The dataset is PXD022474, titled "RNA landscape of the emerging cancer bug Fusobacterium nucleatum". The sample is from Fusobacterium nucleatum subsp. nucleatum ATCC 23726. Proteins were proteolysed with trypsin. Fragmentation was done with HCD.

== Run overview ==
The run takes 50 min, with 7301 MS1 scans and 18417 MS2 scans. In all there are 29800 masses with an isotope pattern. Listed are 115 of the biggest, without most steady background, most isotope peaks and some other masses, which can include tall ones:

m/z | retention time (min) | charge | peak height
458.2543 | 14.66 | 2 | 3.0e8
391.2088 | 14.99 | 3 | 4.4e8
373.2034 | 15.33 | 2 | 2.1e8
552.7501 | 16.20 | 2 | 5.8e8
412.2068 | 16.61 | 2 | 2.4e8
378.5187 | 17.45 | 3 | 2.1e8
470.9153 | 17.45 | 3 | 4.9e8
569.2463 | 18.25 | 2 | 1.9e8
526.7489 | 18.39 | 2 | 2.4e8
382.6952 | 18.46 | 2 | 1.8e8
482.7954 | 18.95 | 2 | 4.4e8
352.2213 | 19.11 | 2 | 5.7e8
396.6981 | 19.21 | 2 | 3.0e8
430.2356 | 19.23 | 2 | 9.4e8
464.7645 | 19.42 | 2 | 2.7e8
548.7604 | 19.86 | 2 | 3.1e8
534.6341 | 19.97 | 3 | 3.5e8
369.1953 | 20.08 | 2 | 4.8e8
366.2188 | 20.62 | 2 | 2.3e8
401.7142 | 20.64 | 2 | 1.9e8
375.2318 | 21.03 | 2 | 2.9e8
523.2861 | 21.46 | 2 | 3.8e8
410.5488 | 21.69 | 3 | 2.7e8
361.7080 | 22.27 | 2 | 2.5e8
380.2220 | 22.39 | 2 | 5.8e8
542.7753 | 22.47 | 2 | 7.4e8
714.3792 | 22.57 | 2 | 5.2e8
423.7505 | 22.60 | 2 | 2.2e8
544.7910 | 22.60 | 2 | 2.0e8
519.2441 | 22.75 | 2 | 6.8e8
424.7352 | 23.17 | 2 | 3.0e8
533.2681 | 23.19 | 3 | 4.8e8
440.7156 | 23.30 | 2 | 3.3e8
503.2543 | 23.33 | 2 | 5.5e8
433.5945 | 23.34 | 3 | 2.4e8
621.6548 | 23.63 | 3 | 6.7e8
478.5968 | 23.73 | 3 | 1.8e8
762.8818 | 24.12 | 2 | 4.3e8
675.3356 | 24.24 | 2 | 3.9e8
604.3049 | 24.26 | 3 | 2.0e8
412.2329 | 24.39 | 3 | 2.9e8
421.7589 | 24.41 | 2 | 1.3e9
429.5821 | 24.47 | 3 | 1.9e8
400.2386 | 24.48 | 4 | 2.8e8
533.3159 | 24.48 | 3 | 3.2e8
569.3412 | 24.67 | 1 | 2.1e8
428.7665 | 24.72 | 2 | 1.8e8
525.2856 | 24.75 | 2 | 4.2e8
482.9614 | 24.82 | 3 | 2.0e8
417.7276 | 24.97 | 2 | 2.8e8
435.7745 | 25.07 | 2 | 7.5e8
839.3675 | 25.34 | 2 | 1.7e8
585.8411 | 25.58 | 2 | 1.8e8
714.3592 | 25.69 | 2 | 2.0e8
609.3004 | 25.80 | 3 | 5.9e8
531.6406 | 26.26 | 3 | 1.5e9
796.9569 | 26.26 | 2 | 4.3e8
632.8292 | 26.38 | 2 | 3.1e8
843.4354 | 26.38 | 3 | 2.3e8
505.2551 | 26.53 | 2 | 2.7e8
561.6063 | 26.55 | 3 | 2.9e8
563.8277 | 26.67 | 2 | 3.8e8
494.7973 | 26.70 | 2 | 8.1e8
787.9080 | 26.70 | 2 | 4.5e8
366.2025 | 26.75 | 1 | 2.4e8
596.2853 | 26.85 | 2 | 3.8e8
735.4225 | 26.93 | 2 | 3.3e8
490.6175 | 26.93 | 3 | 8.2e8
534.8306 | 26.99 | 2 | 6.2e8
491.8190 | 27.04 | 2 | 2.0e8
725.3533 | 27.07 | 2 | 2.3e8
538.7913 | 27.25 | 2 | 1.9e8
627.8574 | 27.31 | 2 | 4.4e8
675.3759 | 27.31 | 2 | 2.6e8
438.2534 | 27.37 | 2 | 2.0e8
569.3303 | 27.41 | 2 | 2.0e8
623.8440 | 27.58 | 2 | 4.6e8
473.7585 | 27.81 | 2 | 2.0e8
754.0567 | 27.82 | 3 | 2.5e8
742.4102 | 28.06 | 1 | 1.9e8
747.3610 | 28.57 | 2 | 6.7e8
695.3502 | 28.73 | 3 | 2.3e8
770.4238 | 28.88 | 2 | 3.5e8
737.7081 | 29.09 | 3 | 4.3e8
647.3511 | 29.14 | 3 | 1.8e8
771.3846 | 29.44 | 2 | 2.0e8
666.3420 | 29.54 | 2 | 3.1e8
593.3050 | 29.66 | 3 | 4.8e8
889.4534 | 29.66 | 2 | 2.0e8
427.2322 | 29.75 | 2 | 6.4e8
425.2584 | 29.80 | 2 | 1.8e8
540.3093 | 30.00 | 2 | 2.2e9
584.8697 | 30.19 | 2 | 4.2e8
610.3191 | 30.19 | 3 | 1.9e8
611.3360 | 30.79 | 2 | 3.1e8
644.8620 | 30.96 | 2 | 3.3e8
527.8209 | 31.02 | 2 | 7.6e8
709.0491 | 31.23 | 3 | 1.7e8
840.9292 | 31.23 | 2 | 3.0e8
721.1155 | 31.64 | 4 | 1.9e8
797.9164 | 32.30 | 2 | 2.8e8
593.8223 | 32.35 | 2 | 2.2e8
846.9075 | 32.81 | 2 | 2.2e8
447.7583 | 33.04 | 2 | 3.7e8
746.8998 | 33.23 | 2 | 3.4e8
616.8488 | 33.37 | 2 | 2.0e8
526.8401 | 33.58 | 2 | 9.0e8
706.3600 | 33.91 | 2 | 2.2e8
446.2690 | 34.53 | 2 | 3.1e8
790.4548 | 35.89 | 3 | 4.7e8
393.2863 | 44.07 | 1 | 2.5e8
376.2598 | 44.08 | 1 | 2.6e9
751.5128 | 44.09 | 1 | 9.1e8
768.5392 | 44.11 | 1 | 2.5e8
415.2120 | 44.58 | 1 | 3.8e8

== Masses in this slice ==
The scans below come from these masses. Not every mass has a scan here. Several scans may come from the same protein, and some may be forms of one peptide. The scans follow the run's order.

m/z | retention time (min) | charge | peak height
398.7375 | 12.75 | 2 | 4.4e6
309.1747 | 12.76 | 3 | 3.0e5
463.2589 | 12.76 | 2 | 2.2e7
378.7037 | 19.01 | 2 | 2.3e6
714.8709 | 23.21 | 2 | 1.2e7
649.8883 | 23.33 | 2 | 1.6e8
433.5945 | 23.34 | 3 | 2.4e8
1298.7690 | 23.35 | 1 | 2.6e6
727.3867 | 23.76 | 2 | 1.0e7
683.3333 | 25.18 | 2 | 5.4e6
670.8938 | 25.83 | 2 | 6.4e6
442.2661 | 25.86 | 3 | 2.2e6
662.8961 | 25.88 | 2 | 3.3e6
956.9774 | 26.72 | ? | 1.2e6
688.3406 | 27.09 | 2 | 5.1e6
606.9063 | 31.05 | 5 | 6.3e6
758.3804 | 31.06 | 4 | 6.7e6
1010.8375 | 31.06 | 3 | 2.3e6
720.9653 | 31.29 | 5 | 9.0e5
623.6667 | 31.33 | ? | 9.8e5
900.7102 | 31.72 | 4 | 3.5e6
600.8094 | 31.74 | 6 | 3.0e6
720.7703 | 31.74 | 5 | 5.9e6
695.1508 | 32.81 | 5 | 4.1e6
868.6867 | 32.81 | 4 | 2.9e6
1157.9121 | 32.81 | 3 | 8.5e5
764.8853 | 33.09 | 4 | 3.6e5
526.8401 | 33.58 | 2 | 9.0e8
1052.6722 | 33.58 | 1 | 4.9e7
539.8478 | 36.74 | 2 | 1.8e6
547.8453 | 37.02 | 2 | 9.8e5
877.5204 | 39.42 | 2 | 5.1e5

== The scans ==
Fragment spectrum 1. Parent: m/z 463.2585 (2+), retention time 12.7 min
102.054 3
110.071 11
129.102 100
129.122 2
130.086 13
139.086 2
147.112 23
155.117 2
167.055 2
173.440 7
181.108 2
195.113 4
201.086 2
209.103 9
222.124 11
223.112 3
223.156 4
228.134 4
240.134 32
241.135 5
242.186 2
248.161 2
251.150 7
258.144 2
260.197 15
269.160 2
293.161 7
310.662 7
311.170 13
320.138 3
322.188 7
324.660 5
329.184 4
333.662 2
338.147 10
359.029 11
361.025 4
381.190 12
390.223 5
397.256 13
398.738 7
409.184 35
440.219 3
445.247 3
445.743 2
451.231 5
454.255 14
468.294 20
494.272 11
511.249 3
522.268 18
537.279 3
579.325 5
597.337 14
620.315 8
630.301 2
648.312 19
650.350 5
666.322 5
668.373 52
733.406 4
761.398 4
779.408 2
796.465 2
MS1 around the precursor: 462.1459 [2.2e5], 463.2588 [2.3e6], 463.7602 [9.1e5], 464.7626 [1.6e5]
Potential peptides:
1) EKAEAHIK: 99%
Protein: Glyceraldehyde-3-phosphate dehydrogenase (gap, D5RAR0)
Labelled peaks: 102.054 is a1, 110.071 is Imm-H, 129.102 is y1-H2O, 130.086 is y1-NH3, 147.112 is y1, 181.108 is AH-CO internal, 201.086 is AE internal, 209.103 is AH internal, 223.156 is HI-CO internal, 240.134 is b2-H2O, 242.186 is y2-H2O, 251.150 is HI internal, 258.144 is b2, 260.197 is y2, 311.170 is b3-H2O, 320.138 is EAH-H2O internal, 322.188 is AHI internal, 324.660 is b6-H2O++, 329.184 is b3, 333.662 is b6++, 338.147 is EAH internal, 390.223 is y7-NH3++, 397.256 is y3, 398.738 is y7++, 409.184 is AEAH internal, 440.219 is b4-H2O, 451.231 is EAHI internal, 454.255 is precursor-H2O++, 468.294 is y4, 511.249 is b5-H2O, 579.325 is y5-H2O, 597.337 is y5, 648.312 is b6-H2O, 666.322 is b6, 668.373 is y6, 761.398 is b7-H2O, 779.408 is b7, 796.465 is y7

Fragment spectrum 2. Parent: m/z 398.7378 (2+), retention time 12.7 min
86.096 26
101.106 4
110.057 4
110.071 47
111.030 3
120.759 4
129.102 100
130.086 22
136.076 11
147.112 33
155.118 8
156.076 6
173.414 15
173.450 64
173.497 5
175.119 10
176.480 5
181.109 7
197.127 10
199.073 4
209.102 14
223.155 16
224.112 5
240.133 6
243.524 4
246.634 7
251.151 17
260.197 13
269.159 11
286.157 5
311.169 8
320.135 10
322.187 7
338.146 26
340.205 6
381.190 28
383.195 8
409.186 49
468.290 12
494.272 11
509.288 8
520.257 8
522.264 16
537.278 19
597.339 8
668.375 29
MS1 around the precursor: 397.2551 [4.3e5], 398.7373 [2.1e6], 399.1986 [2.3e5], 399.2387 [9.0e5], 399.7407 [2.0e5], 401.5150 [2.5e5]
Relative to scan 1, this peptide measures about 129.04 Da lighter. The two peak together, so the shorter may have broken off the longer in the ion source. Recurring here: scan 1's y1, y2, y4, y5 and y6. Shifted by that mass: that scan's b6 to 537.278 (b5 here).
Potential peptides:
1) KAEAHIK: 98%
Protein: Glyceraldehyde-3-phosphate dehydrogenase (gap, D5RAR0)
Labelled peaks: 86.096 is Imm-L/I, 101.106 is a1, 110.071 is Imm-H, 129.102 is y1-H2O, 130.086 is y1-NH3, 147.112 is y1, 260.197 is y2, 311.169 is b3-H2O, 320.135 is EAH-H2O internal, 322.187 is AHI internal, 338.146 is EAH internal, 383.195 is b4-NH3, 409.186 is AEAH internal, 468.290 is y4, 520.257 is b5-NH3, 537.278 is b5, 597.339 is y5, 668.375 is y6

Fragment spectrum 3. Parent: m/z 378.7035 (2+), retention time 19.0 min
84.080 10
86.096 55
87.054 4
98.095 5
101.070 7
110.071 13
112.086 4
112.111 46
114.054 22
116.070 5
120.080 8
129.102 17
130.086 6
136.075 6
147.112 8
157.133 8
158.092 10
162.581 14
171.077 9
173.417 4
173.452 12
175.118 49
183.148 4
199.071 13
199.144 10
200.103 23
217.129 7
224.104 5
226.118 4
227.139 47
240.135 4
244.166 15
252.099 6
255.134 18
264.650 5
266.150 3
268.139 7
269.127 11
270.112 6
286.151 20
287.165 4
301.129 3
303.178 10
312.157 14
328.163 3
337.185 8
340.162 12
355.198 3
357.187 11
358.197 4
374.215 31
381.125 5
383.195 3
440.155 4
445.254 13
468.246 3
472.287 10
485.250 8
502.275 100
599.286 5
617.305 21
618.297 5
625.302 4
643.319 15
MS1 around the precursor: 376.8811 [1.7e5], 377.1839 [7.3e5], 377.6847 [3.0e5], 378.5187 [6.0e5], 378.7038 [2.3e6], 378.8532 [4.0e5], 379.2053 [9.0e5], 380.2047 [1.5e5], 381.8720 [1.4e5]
Potential peptides:
1) [Delta:H(2)C(2)]-LDGAAQR: 85%
Protein: Glyceraldehyde-3-phosphate dehydrogenase (gap, D5RAR0)
Labelled peaks: 86.096 is Imm-L/I, 101.070 is Imm-Q, 112.086 is Imm-R-NH3, 112.111 is a1, 158.092 is y1-NH3, 175.118 is y1, 200.103 is AQ internal, 227.139 is a2, 255.134 is b2, 286.151 is y2-NH3, 303.178 is y2, 312.157 is b3, 328.163 is GAAQ internal, 355.198 is a4, 357.187 is y3-NH3, 374.215 is y3, 383.195 is b4, 445.254 is y4, 485.250 is y5-NH3, 502.275 is y5, 599.286 is y6-H2O, 617.305 is y6

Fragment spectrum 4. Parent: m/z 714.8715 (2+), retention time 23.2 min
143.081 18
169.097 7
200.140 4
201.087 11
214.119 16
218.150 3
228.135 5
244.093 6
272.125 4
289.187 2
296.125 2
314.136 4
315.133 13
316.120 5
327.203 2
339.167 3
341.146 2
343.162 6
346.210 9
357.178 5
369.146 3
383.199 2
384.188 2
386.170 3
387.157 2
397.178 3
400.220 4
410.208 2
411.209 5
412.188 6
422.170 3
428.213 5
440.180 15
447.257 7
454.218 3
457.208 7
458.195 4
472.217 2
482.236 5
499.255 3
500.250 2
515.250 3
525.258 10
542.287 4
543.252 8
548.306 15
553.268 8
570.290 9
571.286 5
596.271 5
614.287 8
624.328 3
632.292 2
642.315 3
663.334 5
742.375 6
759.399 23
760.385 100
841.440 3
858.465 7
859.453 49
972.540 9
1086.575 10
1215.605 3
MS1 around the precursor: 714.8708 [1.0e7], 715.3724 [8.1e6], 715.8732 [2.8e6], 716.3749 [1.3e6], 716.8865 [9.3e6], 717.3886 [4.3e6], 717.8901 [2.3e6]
Potential peptides:
1) AAAENIVPN[Deamidated]TTGAAK: 99%
Protein: Glyceraldehyde-3-phosphate dehydrogenase (gap, D5RAR0)
Labelled peaks: 143.081 is b2, 200.140 is y2-H2O, 201.087 is AE internal, 214.119 is b3, 218.150 is y2, 228.135 is NI internal, 244.093 is EN internal, 272.125 is AAE internal, 289.187 is y3, 296.125 is PN[Deamidated]T-H2O internal, 314.136 is PN[Deamidated]T internal, 315.133 is AEN internal, 327.203 is NIV internal, 339.167 is ENI-H2O internal, 343.162 is b4, 346.210 is y4, 357.178 is ENI internal, 386.170 is AAEN internal, 428.213 is AENI internal, 440.180 is b5-NH3, 447.257 is y5, 457.208 is b5, 548.306 is y6, 553.268 is b6-NH3, 570.290 is b6, 663.334 is y7, 742.375 is y8-H2O, 760.385 is y8, 841.440 is y9-H2O, 859.453 is y9, 972.540 is y10, 1086.575 is y11

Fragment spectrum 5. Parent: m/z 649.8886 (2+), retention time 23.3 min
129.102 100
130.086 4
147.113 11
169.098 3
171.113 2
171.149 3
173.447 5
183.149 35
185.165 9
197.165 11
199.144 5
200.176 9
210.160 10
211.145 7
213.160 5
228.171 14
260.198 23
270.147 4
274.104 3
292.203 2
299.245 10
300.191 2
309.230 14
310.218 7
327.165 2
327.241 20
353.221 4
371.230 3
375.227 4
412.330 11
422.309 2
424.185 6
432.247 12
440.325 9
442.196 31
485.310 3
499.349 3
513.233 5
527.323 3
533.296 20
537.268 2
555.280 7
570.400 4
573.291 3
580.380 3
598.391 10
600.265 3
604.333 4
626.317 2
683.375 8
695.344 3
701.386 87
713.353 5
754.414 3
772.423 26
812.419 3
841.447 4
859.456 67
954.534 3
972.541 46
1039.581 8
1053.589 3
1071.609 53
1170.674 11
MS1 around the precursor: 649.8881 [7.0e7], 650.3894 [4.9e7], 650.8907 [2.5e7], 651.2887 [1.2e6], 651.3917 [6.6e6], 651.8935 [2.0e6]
Potential peptides:
1) KVVISAPATGDLK: 99%
Protein: Glyceraldehyde-3-phosphate dehydrogenase (gap, D5RAR0)
Labelled peaks: 129.102 is y1-H2O, 130.086 is y1-NH3, 147.113 is y1, 169.098 is AP internal, 171.149 is VV-CO internal, 185.165 is VI-CO internal, 199.144 is VV internal, 200.176 is a2, 210.160 is b2-H2O, 211.145 is b2-NH3, 213.160 is VI internal, 228.171 is b2, 260.198 is y2, 270.147 is PAT internal, 274.104 is TGD internal, 299.245 is a3, 300.191 is VIS internal, 309.230 is b3-H2O, 327.165 is SAPA internal, 327.241 is b3, 371.230 is VISA internal, 375.227 is y3, 412.330 is a4, 432.247 is y4, 440.325 is b4, 442.196 is PATGD internal, 533.296 is y5, 555.280 is PATGDL internal, 570.400 is a6, 580.380 is b6-H2O, 598.391 is b6, 604.333 is y6, 683.375 is y7-H2O, 701.386 is y7, 754.414 is y8-H2O, 772.423 is y8, 841.447 is y9-H2O, 859.456 is y9, 954.534 is y10-H2O, 972.541 is y10, 1039.581 is b11, 1053.589 is y11-H2O, 1071.609 is y11, 1170.674 is y12

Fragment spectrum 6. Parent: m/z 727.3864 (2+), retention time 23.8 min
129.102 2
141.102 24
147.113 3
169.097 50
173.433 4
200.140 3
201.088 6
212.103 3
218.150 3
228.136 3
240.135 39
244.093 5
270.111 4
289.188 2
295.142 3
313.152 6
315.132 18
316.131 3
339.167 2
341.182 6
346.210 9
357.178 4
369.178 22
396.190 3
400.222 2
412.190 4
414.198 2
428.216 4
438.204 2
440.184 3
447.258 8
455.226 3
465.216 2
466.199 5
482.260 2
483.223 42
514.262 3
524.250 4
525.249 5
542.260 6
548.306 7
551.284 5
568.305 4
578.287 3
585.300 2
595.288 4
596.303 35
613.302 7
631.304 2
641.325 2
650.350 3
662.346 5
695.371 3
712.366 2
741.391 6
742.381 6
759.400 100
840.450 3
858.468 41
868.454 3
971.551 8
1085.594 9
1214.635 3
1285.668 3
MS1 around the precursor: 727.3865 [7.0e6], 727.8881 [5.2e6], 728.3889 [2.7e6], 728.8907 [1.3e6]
Against scan 4, the neutral mass is about 25.03 Da heavier. Recurring here: scan 4's y2, y3, y4, y5 and y6.
Potential peptides:
1) [Delta:H(2)C(2)]-AAAENIVPNTTGAAK: 90%
Protein: Glyceraldehyde-3-phosphate dehydrogenase (gap, D5RAR0)
Labelled peaks: 129.102 is y1-H2O, 141.102 is a2, 147.113 is y1, 169.097 is b2, 200.140 is y2-H2O, 201.088 is AE internal, 212.103 is PN internal, 218.150 is y2, 228.136 is NI internal, 240.135 is b3, 244.093 is EN internal, 289.188 is y3, 295.142 is PNT-H2O internal, 313.152 is PNT internal, 315.132 is AEN internal, 339.167 is ENI-H2O internal, 341.182 is a4, 346.210 is y4, 357.178 is ENI internal, 369.178 is b4, 414.198 is PNTT internal, 428.216 is AENI internal, 447.258 is y5, 455.226 is a5, 465.216 is b5-H2O, 466.199 is b5-NH3, 483.223 is b5, 542.260 is PNTTGA internal, 548.306 is y6, 578.287 is b6-H2O, 596.303 is b6, 662.346 is y7, 695.371 is b7, 741.391 is y8-H2O, 742.381 is y8-NH3, 759.400 is y8, 840.450 is y9-H2O, 858.468 is y9, 971.551 is y10, 1085.594 is y11, 1214.635 is y12, 1285.668 is y13

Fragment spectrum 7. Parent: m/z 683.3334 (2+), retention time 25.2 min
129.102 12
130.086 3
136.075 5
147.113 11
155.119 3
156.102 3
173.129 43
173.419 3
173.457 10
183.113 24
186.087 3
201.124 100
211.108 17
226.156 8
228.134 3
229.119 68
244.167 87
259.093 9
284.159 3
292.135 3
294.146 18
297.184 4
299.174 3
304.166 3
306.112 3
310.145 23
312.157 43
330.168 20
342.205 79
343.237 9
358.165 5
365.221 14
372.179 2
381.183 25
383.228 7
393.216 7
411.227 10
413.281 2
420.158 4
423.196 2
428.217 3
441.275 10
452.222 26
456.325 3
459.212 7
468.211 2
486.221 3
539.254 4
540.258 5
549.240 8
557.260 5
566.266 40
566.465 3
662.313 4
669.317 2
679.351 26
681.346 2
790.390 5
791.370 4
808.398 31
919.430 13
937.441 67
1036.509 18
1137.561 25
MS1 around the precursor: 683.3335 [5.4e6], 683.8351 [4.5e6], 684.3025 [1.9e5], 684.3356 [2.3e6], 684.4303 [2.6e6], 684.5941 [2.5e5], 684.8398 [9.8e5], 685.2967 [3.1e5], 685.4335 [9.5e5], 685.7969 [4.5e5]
Potential peptides:
1) EVTVEEINAAM[Dioxidation]K: 90%
Protein: Glyceraldehyde-3-phosphate dehydrogenase (gap, D5RAR0)
Labelled peaks: 129.102 is y1-H2O, 130.086 is y1-NH3, 147.113 is y1, 201.124 is a2, 211.108 is b2-H2O, 229.119 is b2, 259.093 is EE internal, 292.135 is y2-H2O, 299.174 is INA internal, 306.112 is AAM[Dioxidation] internal, 310.145 is y2, 312.157 is b3-H2O, 330.168 is b3, 358.165 is VEE internal, 372.179 is EEI internal, 381.183 is y3, 411.227 is b4-H2O, 420.158 is NAAM[Dioxidation] internal, 428.217 is EINA internal, 452.222 is y4, 459.212 is TVEE internal, 486.221 is EEIN internal, 549.240 is y5-NH3, 566.266 is y5, 662.313 is y6-NH3, 669.317 is b6-H2O, 679.351 is y6, 790.390 is y7-H2O, 791.370 is y7-NH3, 808.398 is y7, 919.430 is y8-H2O, 937.441 is y8, 1036.509 is y9, 1137.561 is y10

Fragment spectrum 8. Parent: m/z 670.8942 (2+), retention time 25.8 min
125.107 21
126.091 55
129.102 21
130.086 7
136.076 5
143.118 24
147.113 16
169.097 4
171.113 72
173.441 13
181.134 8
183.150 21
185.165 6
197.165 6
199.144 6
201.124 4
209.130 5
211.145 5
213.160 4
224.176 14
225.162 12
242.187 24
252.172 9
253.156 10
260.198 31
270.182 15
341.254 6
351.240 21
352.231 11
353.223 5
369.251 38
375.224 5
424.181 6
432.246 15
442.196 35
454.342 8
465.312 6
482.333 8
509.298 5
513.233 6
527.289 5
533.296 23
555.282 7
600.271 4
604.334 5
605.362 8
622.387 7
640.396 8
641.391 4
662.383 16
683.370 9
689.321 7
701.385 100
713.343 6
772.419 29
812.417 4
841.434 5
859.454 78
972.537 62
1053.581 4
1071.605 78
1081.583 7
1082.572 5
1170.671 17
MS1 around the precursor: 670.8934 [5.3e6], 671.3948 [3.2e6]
Relative to scan 5, this peptide measures about 42.01 Da heavier. Shared peaks include scan 5's y5, y6, y7, y8, y9, y10, y11 and y12. Moved by the same mass: scan 5's b2 to 270.182, b3 to 369.251, b4 to 482.333, b6 to 640.396, b11 to 1081.583.
Potential peptides:
1) [Acetyl]-KVVISAPATGDLK: 90%
Protein: Glyceraldehyde-3-phosphate dehydrogenase (gap, D5RAR0)
Labelled peaks: 129.102 is y1-H2O, 130.086 is y1-NH3, 143.118 is a1, 147.113 is y1, 169.097 is AP internal, 171.113 is b1, 185.165 is VI-CO internal, 199.144 is VV internal, 201.124 is IS internal, 213.160 is VI internal, 242.187 is a2, 252.172 is b2-H2O, 253.156 is b2-NH3, 260.198 is y2, 270.182 is b2, 341.254 is a3, 351.240 is b3-H2O, 369.251 is b3, 375.224 is y3, 432.246 is y4, 442.196 is PATGD internal, 454.342 is a4, 465.312 is b4-NH3, 482.333 is b4, 533.296 is y5, 555.282 is PATGDL internal, 604.334 is y6, 622.387 is b6-H2O, 640.396 is b6, 662.383 is precursor-NH3++, 683.370 is y7-H2O, 701.385 is y7, 772.419 is y8, 841.434 is y9-H2O, 859.454 is y9, 972.537 is y10, 1053.581 is y11-H2O, 1071.605 is y11, 1081.583 is b11, 1170.671 is y12

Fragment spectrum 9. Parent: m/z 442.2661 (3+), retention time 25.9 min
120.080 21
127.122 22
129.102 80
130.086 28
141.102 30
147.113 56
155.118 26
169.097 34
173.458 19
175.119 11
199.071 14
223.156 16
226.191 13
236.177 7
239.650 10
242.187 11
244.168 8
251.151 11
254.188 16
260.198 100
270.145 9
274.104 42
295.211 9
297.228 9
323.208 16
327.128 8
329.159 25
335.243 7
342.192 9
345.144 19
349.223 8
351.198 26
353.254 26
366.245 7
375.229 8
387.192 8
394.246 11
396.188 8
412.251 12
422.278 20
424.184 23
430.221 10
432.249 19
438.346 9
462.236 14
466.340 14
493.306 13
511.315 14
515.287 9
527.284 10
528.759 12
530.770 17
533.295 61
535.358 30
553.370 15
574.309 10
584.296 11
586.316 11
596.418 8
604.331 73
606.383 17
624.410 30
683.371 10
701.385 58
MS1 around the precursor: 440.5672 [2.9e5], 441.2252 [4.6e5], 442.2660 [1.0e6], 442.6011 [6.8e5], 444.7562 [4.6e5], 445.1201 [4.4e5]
Compared with scan 5, the neutral mass is about 26.01 Da heavier. Shared peaks include that scan's y1, y2, y3, y4, y5, y6 and y7. Shifted by that mass: that scan's b2 to 254.188, b3 to 353.254, b4 to 466.340, b6 to 624.410.
Potential peptides:
1) [Delta:H(2)C(2)]-KVVISAPATGDLK: 90%
Protein: Glyceraldehyde-3-phosphate dehydrogenase (gap, D5RAR0)
Labelled peaks: 127.122 is a1, 129.102 is y1-H2O, 130.086 is y1-NH3, 141.102 is AP-CO internal, 147.113 is y1, 155.118 is b1, 169.097 is AP internal, 226.191 is a2, 236.177 is b2-H2O, 242.187 is y2-H2O, 254.188 is b2, 260.198 is y2, 270.145 is PAT internal, 274.104 is TGD internal, 335.243 is b3-H2O, 342.192 is y7-H2O++, 345.144 is ATGD internal, 351.198 is y7++, 353.254 is b3, 375.229 is y3, 430.221 is y9++, 432.249 is y4, 438.346 is a4, 466.340 is b4, 515.287 is y5-H2O, 533.295 is y5, 535.358 is b5-H2O, 553.370 is b5, 586.316 is y6-H2O, 596.418 is a6, 604.331 is y6, 624.410 is b6, 683.371 is y7-H2O, 701.385 is y7

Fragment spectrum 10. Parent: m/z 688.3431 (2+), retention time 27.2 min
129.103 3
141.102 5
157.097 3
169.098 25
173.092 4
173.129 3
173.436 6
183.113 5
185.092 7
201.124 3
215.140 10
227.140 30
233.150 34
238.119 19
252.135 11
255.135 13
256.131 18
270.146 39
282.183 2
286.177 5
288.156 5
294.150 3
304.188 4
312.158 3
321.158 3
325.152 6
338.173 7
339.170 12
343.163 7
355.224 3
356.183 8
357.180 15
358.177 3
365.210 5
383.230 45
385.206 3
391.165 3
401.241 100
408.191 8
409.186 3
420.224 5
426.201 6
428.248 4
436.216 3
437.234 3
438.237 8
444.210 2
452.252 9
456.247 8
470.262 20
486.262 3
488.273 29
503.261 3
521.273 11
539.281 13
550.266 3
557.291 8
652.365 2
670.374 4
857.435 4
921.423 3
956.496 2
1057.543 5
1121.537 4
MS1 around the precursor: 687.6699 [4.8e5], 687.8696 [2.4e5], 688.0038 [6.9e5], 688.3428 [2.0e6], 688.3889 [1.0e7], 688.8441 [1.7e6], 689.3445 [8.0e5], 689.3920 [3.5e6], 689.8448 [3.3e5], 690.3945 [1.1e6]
Potential peptides:
1) [Delta:H(2)C(2)]-EVTVEEINAAM[Oxidation]K: 40%
Protein: Glyceraldehyde-3-phosphate dehydrogenase (gap, D5RAR0), if the peptide is right
Labelled peaks: 129.103 is y1-H2O, 227.140 is a2, 255.135 is b2, 294.150 is y2, 338.173 is b3-H2O, 356.183 is b3, 436.216 is y4, 437.234 is b4-H2O, 550.266 is y5, 857.435 is y8-CH4SO, 921.423 is y8, 1121.537 is y10

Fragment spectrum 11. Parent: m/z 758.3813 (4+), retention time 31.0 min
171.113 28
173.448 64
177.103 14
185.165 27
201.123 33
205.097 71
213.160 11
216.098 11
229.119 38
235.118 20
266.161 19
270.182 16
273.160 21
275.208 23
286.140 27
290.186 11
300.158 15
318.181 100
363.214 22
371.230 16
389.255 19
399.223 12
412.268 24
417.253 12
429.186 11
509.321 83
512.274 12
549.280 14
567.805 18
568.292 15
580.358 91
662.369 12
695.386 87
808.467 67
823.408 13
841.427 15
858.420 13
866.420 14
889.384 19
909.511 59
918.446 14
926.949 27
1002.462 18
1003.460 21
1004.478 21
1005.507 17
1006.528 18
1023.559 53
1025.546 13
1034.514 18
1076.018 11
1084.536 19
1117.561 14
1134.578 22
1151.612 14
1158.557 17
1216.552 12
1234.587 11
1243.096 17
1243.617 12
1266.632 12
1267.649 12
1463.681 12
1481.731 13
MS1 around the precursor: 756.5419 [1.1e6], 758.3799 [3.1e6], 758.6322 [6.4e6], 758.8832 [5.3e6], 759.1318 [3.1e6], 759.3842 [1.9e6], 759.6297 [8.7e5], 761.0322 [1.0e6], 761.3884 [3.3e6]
Potential peptides:
1) FGIVEGLM[Oxidation]TTIHAYTNDQNTLDAPHKK: 99%
Protein: Glyceraldehyde-3-phosphate dehydrogenase (gap, D5RAR0)
Labelled peaks: 171.113 is GI internal, 177.103 is a2, 185.165 is IV-CO internal, 201.123 is VE-CO internal, 205.097 is b2, 213.160 is IV internal, 216.098 is TN internal, 229.119 is VE internal, 235.118 is PH internal, 266.161 is HK internal, 270.182 is GIV internal, 275.208 is y2, 286.140 is VEG internal, 290.186 is a3, 300.158 is EGL internal, 318.181 is b3, 363.214 is PHK internal, 389.255 is a4, 399.223 is GIVE internal, 412.268 is y3, 417.253 is b4, 509.321 is y4, 567.805 is y10-NH3++, 580.358 is y5, 695.386 is y6, 808.467 is y7, 858.420 is y15++, 909.511 is y8, 918.446 is y16-NH3++, 926.949 is y16++, 1004.478 is b18++, 1006.528 is y9-NH3, 1023.559 is y9, 1076.018 is y19-NH3++, 1084.536 is y19++, 1134.578 is y10-NH3, 1151.612 is y10, 1234.587 is y22-NH3++, 1243.096 is y22++, 1266.632 is y11, 1481.731 is y13

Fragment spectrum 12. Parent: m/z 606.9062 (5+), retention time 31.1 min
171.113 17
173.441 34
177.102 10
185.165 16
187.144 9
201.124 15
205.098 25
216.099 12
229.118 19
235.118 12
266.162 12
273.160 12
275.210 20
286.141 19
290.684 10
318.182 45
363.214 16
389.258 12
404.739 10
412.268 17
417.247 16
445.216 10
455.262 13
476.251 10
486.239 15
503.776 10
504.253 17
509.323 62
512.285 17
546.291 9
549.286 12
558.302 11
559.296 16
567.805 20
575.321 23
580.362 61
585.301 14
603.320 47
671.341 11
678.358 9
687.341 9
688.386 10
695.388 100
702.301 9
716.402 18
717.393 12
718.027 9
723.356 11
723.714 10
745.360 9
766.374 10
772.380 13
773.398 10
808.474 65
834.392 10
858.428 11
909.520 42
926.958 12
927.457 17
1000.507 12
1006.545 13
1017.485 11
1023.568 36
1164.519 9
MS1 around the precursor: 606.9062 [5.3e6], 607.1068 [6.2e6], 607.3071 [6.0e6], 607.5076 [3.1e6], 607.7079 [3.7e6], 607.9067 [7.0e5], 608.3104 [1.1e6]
Same neutral mass as scan 11, in a different charge state and at about the same time. The peaks in common include that scan's y4, y5, y6, y7, y8, y9, y15++ and y16++.
Potential peptides:
1) FGIVEGLM[Oxidation]TTIHAYTNDQNTLDAPHKK: 99%
Protein: Glyceraldehyde-3-phosphate dehydrogenase (gap, D5RAR0)
Labelled peaks: 171.113 is GI internal, 177.102 is a2, 201.124 is VE-CO internal, 205.098 is b2, 216.099 is TN internal, 229.118 is VE internal, 235.118 is PH internal, 266.162 is HK internal, 275.210 is y2, 286.141 is VEG internal, 290.684 is y5++, 318.182 is b3, 363.214 is PHK internal, 389.258 is a4, 404.739 is y7++, 412.268 is y3, 417.247 is b4, 455.262 is y8++, 503.776 is y9-NH3++, 509.323 is y4, 512.285 is y9++, 546.291 is b5, 567.805 is y10-NH3++, 575.321 is a6, 580.362 is y5, 585.301 is b6-H2O, 603.320 is b6, 678.358 is y6-NH3, 695.388 is y6, 716.402 is b7, 772.380 is y20+++, 808.474 is y7, 858.428 is y15++, 909.520 is y8, 926.958 is y16++, 927.457 is y16++ isotope, 1006.545 is y9-NH3, 1023.568 is y9

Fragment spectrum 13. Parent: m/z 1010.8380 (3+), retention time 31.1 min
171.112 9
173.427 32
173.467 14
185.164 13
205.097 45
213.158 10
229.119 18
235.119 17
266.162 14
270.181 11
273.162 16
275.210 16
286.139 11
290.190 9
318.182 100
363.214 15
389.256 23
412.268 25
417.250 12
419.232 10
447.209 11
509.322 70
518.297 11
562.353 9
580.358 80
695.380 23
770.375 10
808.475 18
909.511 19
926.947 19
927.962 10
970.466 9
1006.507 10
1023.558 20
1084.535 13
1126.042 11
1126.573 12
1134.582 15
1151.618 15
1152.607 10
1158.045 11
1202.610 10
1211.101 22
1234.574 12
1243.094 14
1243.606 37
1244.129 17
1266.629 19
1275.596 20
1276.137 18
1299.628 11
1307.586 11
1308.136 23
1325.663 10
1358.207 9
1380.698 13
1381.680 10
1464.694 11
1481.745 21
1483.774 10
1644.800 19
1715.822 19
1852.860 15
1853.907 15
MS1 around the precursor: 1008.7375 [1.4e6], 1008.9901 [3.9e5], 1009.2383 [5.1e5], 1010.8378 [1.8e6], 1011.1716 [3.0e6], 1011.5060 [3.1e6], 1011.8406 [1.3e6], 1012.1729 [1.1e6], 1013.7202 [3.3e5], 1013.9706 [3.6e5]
The same neutral mass as scan 12, in a different charge state and at about the same time. Recurring here: scan 12's y3, y4, y5, y6, y7, y8, y9 and y16++.
Potential peptides:
1) FGIVEGLM[Oxidation]TTIHAYTNDQNTLDAPHKK: 99%
Protein: Glyceraldehyde-3-phosphate dehydrogenase (gap, D5RAR0)
Labelled peaks: 171.112 is GI internal, 185.164 is IV-CO internal, 205.097 is b2, 213.158 is IV internal, 229.119 is VE internal, 235.119 is PH internal, 266.162 is HK internal, 270.181 is GIV internal, 275.210 is y2, 286.139 is VEG internal, 290.190 is a3, 318.182 is b3, 363.214 is PHK internal, 389.256 is a4, 412.268 is y3, 417.250 is b4, 509.322 is y4, 580.358 is y5, 695.380 is y6, 808.475 is y7, 909.511 is y8, 926.947 is y16++, 1023.558 is y9, 1084.535 is y19++, 1134.582 is y10-NH3, 1151.618 is y10, 1158.045 is y20++, 1234.574 is y22-NH3++, 1243.094 is y22++, 1243.606 is y22++ isotope, 1266.629 is y11, 1380.698 is y12, 1464.694 is y13-NH3, 1481.745 is y13, 1644.800 is y14, 1715.822 is y15, 1852.860 is y16

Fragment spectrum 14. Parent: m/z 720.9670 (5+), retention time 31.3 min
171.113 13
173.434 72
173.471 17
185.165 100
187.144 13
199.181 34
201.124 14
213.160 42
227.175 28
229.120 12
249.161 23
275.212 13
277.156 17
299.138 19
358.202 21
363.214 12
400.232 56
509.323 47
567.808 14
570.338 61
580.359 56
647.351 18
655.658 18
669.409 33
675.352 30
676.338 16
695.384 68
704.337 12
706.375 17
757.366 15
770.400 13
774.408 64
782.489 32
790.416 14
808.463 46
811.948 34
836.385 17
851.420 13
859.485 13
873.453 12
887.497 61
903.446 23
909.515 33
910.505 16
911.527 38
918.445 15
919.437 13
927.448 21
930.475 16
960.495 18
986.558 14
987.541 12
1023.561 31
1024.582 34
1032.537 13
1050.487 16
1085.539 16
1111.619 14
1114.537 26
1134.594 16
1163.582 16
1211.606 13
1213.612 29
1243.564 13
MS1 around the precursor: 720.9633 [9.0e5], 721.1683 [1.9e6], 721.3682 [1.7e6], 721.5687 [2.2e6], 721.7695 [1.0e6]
Compared with scan 11, the neutral mass is about 570.30 Da heavier. Shared peaks include that scan's y2, y4, y5, y6, y7, y8 and y9.
Potential peptides:
1) VLNDKFGIVEGLM[Oxidation]TTIHAYTN[Deamidated]DQNTLDAPHKK: 75%
2) VLNDKFGIVEGLM[Oxidation]TTIHAYTNDQ[Deamidated]NTLDAPHKK: 10%
Protein: Glyceraldehyde-3-phosphate dehydrogenase (gap, D5RAR0), if the peptide is right
Labelled peaks (best match): 185.165 is a2, 213.160 is b2, 275.212 is y2, 277.156 is b5-NH3++, 363.214 is PHK internal, 509.323 is y4, 567.808 is y10-NH3++, 580.359 is y5, 695.384 is y6, 774.408 is b7, 808.463 is y7, 887.497 is b8, 909.515 is y8, 918.445 is y16-H2O++, 927.448 is y16++, 986.558 is b9, 1023.561 is y9, 1134.594 is y10-NH3

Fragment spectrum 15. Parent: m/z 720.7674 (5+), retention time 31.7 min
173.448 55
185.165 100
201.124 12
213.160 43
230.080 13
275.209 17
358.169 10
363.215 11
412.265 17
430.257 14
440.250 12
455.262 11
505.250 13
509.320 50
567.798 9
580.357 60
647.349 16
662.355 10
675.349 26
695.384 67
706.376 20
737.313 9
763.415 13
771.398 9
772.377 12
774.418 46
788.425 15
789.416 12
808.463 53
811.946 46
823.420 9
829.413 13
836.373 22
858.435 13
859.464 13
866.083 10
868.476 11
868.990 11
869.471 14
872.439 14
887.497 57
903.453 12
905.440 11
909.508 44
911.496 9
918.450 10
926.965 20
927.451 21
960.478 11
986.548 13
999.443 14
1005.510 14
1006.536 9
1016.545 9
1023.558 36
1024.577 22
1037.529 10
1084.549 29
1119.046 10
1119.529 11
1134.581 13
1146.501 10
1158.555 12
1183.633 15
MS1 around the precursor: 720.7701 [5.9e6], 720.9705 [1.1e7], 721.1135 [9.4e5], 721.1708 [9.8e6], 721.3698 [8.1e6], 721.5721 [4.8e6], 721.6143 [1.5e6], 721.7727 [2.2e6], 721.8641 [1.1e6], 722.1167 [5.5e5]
Relative to scan 11, the neutral mass is about 569.30 Da heavier. Recurring here: scan 11's y5, y6, y7, y8, y9, y15++, y16++ and y19++. Moved by the same mass: scan 11's b2 to 774.418 (b7 here), b3 to 887.497 (b8 here).
Potential peptides:
1) VLNDKFGIVEGLM[Oxidation]TTIHAYTNDQNTLDAPHKK: 99%
Protein: Glyceraldehyde-3-phosphate dehydrogenase (gap, D5RAR0)
Labelled peaks: 185.165 is a2, 213.160 is b2, 230.080 is ND internal, 275.209 is y2, 363.215 is PHK internal, 412.265 is y3, 455.262 is y8++, 509.320 is y4, 567.798 is y10-NH3++, 580.357 is y5, 695.384 is y6, 772.377 is y20+++, 774.418 is b7, 808.463 is y7, 858.435 is y15++, 887.497 is b8, 909.508 is y8, 918.450 is y16-NH3++, 926.965 is y16++, 1006.536 is y9-NH3, 1023.558 is y9, 1084.549 is y19++, 1134.581 is y10-NH3
Another precursor seems to contribute: DSNKYEVYM[Oxidation]LPTLQVSYKPTDFVK [z=4] - 706.376 is y6, 737.313 is b6, 999.443 is b8, 1183.633 is y10

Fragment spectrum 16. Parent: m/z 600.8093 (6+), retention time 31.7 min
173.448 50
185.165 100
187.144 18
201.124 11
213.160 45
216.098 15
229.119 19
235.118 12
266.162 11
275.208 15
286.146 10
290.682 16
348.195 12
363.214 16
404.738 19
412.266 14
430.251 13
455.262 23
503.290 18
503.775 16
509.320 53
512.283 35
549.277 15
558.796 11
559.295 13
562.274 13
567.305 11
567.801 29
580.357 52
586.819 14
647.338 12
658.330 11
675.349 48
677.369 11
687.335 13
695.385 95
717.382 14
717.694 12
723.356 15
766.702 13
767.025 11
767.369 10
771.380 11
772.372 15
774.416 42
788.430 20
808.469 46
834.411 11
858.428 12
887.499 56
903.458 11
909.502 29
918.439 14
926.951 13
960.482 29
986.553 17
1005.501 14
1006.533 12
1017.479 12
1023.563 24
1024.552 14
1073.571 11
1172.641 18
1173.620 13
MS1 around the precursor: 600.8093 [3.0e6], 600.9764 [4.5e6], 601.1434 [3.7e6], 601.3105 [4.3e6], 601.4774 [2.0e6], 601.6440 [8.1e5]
The same neutral mass as scan 15, at another charge and at about the same time. Recurring here: that scan's y5, y6, y7, y8++, y9, y15++, y16++ and y20+++.
Potential peptides:
1) VLNDKFGIVEGLM[Oxidation]TTIHAYTNDQNTLDAPHKK: 99%
Protein: Glyceraldehyde-3-phosphate dehydrogenase (gap, D5RAR0)
Labelled peaks: 185.165 is a2, 201.124 is VE-CO internal, 213.160 is b2, 216.098 is TN internal, 229.119 is VE internal, 235.118 is PH internal, 266.162 is HK internal, 275.208 is y2, 290.682 is y5++, 348.195 is y6++, 363.214 is PHK internal, 404.738 is y7++, 412.266 is y3, 455.262 is y8++, 503.775 is y9-NH3++, 509.320 is y4, 512.283 is y9++, 567.305 is y10-H2O++, 567.801 is y10-NH3++, 580.357 is y5, 586.819 is b11++, 677.369 is y6-H2O, 695.385 is y6, 723.356 is y19+++, 772.372 is y20+++, 774.416 is b7, 808.469 is y7, 858.428 is y15++, 887.499 is b8, 918.439 is y16-NH3++, 926.951 is y16++, 1006.533 is y9-NH3, 1023.563 is y9, 1172.641 is b11

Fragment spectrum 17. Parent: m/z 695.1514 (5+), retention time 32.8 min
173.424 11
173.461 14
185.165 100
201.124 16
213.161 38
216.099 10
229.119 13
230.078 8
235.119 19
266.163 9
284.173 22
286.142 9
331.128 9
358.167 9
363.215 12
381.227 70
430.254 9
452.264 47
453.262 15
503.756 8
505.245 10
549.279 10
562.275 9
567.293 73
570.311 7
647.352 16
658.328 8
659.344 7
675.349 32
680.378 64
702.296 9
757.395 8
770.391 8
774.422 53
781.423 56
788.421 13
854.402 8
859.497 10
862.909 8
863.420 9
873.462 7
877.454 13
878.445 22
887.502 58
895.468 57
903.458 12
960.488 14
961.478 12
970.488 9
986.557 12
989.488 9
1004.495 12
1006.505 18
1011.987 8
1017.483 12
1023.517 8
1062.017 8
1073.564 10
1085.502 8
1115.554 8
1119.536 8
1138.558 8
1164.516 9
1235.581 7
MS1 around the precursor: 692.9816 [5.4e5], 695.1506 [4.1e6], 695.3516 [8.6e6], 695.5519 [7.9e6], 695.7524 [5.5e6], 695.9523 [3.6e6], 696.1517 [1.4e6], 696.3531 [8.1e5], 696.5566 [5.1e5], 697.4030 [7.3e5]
Relative to scan 15, this peptide measures about 128.08 Da lighter. Recurring here: scan 15's b2, b7 and b8. Shifted by that mass, divided by the ion's charge: that scan's y6 to 567.293 (y5 here), y7 to 680.378 (y6 here), y8 to 781.423 (y7 here), y9 to 895.468 (y8 here), y16++ to 862.909 (y15++ here).
Potential peptides:
1) VLNDKFGIVEGLM[Oxidation]TTIHAYTNDQNTLDAPHK: 90%
Protein: Glyceraldehyde-3-phosphate dehydrogenase (gap, D5RAR0)
Labelled peaks: 185.165 is a2, 201.124 is VE-CO internal, 213.161 is b2, 216.099 is TN internal, 229.119 is VE internal, 230.078 is ND internal, 235.119 is PH internal, 266.163 is y2-H2O, 284.173 is y2, 286.142 is VEG internal, 331.128 is TND internal, 363.215 is y3-H2O, 381.227 is y3, 452.264 is y4, 503.756 is y9-NH3++, 505.245 is NDKF internal, 549.279 is y5-H2O, 567.293 is y5, 680.378 is y6, 757.395 is b7-NH3, 774.422 is b7, 781.423 is y7, 854.402 is y15-NH3++, 862.909 is y15++, 877.454 is y8-H2O, 878.445 is y8-NH3, 887.502 is b8, 895.468 is y8, 1006.505 is y9-NH3, 1011.987 is y18-NH3++, 1023.517 is y9, 1085.502 is y19-NH3++, 1138.558 is y10, 1235.581 is y11-NH3

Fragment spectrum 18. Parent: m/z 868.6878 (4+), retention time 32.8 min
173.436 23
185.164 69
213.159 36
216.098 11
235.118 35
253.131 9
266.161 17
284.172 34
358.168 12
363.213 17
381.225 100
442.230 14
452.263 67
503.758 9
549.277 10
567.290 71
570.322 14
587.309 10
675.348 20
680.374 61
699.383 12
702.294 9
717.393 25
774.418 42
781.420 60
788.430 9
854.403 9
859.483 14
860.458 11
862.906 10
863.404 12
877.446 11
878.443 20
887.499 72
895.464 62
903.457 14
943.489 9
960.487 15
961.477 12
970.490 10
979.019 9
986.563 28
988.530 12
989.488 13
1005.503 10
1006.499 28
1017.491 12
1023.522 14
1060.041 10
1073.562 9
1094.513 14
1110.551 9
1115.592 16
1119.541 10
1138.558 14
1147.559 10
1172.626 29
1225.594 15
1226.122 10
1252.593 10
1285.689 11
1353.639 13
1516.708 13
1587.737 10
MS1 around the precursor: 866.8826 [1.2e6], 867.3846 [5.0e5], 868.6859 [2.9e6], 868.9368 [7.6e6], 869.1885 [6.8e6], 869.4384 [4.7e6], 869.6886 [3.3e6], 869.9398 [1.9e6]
The same neutral mass as scan 17, at another charge and at about the same time. Recurring here: scan 17's y4, y5, y6, y7, y8, y9, y10 and y15++.
Potential peptides:
1) VLNDKFGIVEGLM[Oxidation]TTIHAYTNDQNTLDAPHK: 99%
Protein: Glyceraldehyde-3-phosphate dehydrogenase (gap, D5RAR0)
Labelled peaks: 185.164 is a2, 213.159 is b2, 216.098 is TN internal, 235.118 is PH internal, 266.161 is y2-H2O, 284.172 is y2, 363.213 is y3-H2O, 381.225 is y3, 442.230 is b4, 452.263 is y4, 503.758 is y9-NH3++, 549.277 is y5-H2O, 567.290 is y5, 570.322 is b5, 680.374 is y6, 699.383 is b6-H2O, 717.393 is b6, 774.418 is b7, 781.420 is y7, 854.403 is y15-NH3++, 862.906 is y15++, 863.404 is y15++ isotope, 877.446 is y8-H2O, 878.443 is y8-NH3, 887.499 is b8, 895.464 is y8, 986.563 is b9, 1005.503 is y9-H2O, 1006.499 is y9-NH3, 1023.522 is y9, 1060.041 is b19++, 1115.592 is b10, 1138.558 is y10, 1172.626 is b11, 1252.593 is y11, 1353.639 is y12, 1516.708 is y13, 1587.737 is y14

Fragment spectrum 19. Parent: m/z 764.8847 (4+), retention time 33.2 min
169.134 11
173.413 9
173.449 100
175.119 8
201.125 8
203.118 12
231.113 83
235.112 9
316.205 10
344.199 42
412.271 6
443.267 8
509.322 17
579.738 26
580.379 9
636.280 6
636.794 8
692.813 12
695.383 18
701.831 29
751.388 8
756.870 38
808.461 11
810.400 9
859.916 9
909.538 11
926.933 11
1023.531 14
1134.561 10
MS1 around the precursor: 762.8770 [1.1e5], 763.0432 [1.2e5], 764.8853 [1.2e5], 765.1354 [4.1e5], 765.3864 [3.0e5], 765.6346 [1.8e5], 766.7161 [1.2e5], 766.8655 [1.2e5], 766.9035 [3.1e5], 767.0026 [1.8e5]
Potential peptides:
1) [Delta:H(2)C(2)]-FGIVEGLM[Oxidation]TTIHAYTNDQNTLDAPHKK: 40%
Protein: Glyceraldehyde-3-phosphate dehydrogenase (gap, D5RAR0), if the peptide is right
Labelled peaks: 203.118 is a2, 231.113 is b2, 316.205 is a3, 344.199 is b3, 412.271 is y3, 443.267 is b4, 509.322 is y4, 695.383 is y6, 808.461 is y7

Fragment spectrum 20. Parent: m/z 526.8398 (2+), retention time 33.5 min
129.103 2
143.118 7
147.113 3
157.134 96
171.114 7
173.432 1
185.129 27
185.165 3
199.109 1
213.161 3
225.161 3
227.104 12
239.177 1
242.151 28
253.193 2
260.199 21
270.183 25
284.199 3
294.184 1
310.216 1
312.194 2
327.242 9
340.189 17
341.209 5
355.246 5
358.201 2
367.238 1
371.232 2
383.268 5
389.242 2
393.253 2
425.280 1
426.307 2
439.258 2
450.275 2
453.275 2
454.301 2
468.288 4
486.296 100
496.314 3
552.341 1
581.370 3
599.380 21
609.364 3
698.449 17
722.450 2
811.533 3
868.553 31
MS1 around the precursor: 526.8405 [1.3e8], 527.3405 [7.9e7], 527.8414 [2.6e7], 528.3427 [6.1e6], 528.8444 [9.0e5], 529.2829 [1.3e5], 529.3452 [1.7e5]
Potential peptides:
1) AIGLVIPELK: 99%
Protein: Glyceraldehyde-3-phosphate dehydrogenase (gap, D5RAR0)
Labelled peaks: 129.103 is y1-H2O, 143.118 is IG-CO internal, 147.113 is y1, 157.134 is a2, 171.114 is IG internal, 185.129 is b2, 185.165 is LV-CO internal, 199.109 is PE-CO internal, 213.161 is LV internal, 227.104 is PE internal, 242.151 is b3, 260.199 is y2, 270.183 is GLV internal, 284.199 is IGL internal, 310.216 is VIP internal, 340.189 is IPE internal, 371.232 is y3-H2O, 383.268 is IGLV internal, 389.242 is y3, 426.307 is a5, 439.258 is VIPE internal, 453.275 is IPEL internal, 454.301 is b5, 468.288 is y4-H2O, 486.296 is y4, 581.370 is y5-H2O, 599.380 is y5, 698.449 is y6, 811.533 is y7, 868.553 is y8

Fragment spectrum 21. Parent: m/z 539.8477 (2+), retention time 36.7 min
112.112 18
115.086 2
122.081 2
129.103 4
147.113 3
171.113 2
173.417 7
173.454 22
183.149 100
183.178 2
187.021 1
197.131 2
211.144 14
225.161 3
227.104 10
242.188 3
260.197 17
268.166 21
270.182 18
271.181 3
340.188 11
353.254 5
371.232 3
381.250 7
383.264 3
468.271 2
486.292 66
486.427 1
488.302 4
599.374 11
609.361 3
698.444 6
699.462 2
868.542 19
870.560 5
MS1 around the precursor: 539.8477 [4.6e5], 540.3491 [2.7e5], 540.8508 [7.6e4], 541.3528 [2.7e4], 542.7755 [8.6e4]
Against scan 20, the neutral mass is about 26.02 Da heavier. Shared peaks include scan 20's y1, y2, y4, y5 and y6. Moved by the same mass: that scan's b2 to 211.144, b3 to 268.166.
Potential peptides:
1) [Delta:H(2)C(2)]-AIGLVIPELK: 85%
Protein: Glyceraldehyde-3-phosphate dehydrogenase (gap, D5RAR0)
Labelled peaks: 129.103 is y1-H2O, 147.113 is y1, 171.113 is IG internal, 183.149 is a2, 211.144 is b2, 227.104 is PE internal, 242.188 is y2-H2O, 260.197 is y2, 268.166 is b3, 270.182 is GLV internal, 340.188 is IPE internal, 353.254 is a4, 371.232 is y3-H2O, 381.250 is b4, 383.264 is IGLV internal, 486.292 is y4, 599.374 is y5, 698.444 is y6

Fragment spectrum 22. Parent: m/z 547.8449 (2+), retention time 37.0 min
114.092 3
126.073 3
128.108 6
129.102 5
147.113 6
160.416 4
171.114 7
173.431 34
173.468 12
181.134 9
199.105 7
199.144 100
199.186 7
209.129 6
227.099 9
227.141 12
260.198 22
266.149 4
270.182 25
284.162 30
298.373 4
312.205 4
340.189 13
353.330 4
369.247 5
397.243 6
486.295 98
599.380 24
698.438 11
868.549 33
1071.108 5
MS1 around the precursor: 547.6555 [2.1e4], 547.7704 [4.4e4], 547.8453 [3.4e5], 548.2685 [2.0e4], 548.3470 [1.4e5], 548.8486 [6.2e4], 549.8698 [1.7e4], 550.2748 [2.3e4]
Compared with scan 20, the neutral mass is about 42.01 Da heavier. Recurring here: scan 20's y1, y2, y4, y5, y6 and y8. Shifted by that mass: that scan's b2 to 227.141, b3 to 284.162.
Potential peptides:
1) [Acetyl]-AIGLVIPELK: 85%
Protein: Glyceraldehyde-3-phosphate dehydrogenase (gap, D5RAR0)
Labelled peaks: 129.102 is y1-H2O, 147.113 is y1, 171.114 is IG internal, 199.144 is a2, 209.129 is b2-H2O, 227.141 is b2, 260.198 is y2, 266.149 is b3-H2O, 270.182 is GLV internal, 284.162 is b3, 340.189 is IPE internal, 397.243 is b4, 486.295 is y4, 599.380 is y5, 698.438 is y6, 868.549 is y8

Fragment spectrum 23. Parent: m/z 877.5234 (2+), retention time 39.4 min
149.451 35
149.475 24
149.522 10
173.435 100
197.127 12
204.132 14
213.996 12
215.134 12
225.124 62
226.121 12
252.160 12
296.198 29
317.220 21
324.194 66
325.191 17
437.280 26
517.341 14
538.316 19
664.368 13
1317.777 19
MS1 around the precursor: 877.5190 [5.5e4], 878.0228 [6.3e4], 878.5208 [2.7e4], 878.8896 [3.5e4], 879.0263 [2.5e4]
Potential peptides:
1) [Formyl]-VPVITGSITELVTVLGK: 40%
Protein: Glyceraldehyde-3-phosphate dehydrogenase (gap, D5RAR0), if the peptide is right
Labelled peaks: 197.127 is a2, 204.132 is y2, 225.124 is b2, 296.198 is a3, 317.220 is y3, 324.194 is b3, 437.280 is b4, 517.341 is y5, 538.316 is b5, 664.368 is b7-H2O, 1317.777 is y13

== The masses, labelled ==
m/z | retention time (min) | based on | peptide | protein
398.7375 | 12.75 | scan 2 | KAEAHIK | gap
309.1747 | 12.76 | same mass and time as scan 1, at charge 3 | EKAEAHIK | gap
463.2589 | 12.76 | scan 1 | EKAEAHIK | gap
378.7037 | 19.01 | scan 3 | [Delta:H(2)C(2)]-LDGAAQR | gap
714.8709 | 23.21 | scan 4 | AAAENIVPN[Deamidated]TTGAAK | gap
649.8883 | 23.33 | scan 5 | KVVISAPATGDLK | gap
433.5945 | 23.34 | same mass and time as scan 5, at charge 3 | KVVISAPATGDLK | gap
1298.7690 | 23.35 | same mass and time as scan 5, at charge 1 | KVVISAPATGDLK | gap
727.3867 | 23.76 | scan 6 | [Delta:H(2)C(2)]-AAAENIVPNTTGAAK | gap
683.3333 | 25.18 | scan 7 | EVTVEEINAAM[Dioxidation]K | gap
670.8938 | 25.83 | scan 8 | [Acetyl]-KVVISAPATGDLK | gap
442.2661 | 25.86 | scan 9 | [Delta:H(2)C(2)]-KVVISAPATGDLK | gap
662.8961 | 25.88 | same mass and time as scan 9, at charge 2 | [Delta:H(2)C(2)]-KVVISAPATGDLK | gap
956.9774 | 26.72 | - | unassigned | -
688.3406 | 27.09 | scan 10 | [Delta:H(2)C(2)]-EVTVEEINAAM[Oxidation]K (only a guess) | gap, if the peptide is right
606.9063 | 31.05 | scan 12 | FGIVEGLM[Oxidation]TTIHAYTNDQNTLDAPHKK | gap
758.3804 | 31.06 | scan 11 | FGIVEGLM[Oxidation]TTIHAYTNDQNTLDAPHKK | gap
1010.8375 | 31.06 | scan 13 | FGIVEGLM[Oxidation]TTIHAYTNDQNTLDAPHKK | gap
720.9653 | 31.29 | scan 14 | VLNDKFGIVEGLM[Oxidation]TTIHAYTN[Deamidated]DQNTLDAPHKK (uncertain) | gap, if the peptide is right
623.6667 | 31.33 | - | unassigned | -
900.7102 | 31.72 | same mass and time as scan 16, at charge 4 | VLNDKFGIVEGLM[Oxidation]TTIHAYTNDQNTLDAPHKK | gap
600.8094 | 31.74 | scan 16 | VLNDKFGIVEGLM[Oxidation]TTIHAYTNDQNTLDAPHKK | gap
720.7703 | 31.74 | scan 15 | VLNDKFGIVEGLM[Oxidation]TTIHAYTNDQNTLDAPHKK | gap
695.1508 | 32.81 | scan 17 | VLNDKFGIVEGLM[Oxidation]TTIHAYTNDQNTLDAPHK | gap
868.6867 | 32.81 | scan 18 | VLNDKFGIVEGLM[Oxidation]TTIHAYTNDQNTLDAPHK | gap
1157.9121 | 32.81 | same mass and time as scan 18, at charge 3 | VLNDKFGIVEGLM[Oxidation]TTIHAYTNDQNTLDAPHK | gap
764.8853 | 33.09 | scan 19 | [Delta:H(2)C(2)]-FGIVEGLM[Oxidation]TTIHAYTNDQNTLDAPHKK (only a guess) | gap, if the peptide is right
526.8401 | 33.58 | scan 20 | AIGLVIPELK | gap
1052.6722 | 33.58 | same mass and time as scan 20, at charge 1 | AIGLVIPELK | gap
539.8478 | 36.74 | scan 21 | [Delta:H(2)C(2)]-AIGLVIPELK | gap
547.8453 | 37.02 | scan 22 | [Acetyl]-AIGLVIPELK | gap
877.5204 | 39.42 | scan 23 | [Formyl]-VPVITGSITELVTVLGK (only a guess) | gap, if the peptide is right

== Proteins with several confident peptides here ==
- Scans 1, 2, 3, 4, 5, 6, 7, 8, 9, 11, 12, 13, 15, 16, 17, 18, 20, 21 and 22: 10 peptides of Glyceraldehyde-3-phosphate dehydrogenase (gap, D5RAR0). These scans cover residues 104-111, 116-128, 162-193, 201-225, 228-234 and 252-263 of its 335 residues. Scans 10, 14, 19 and 23 may belong here too.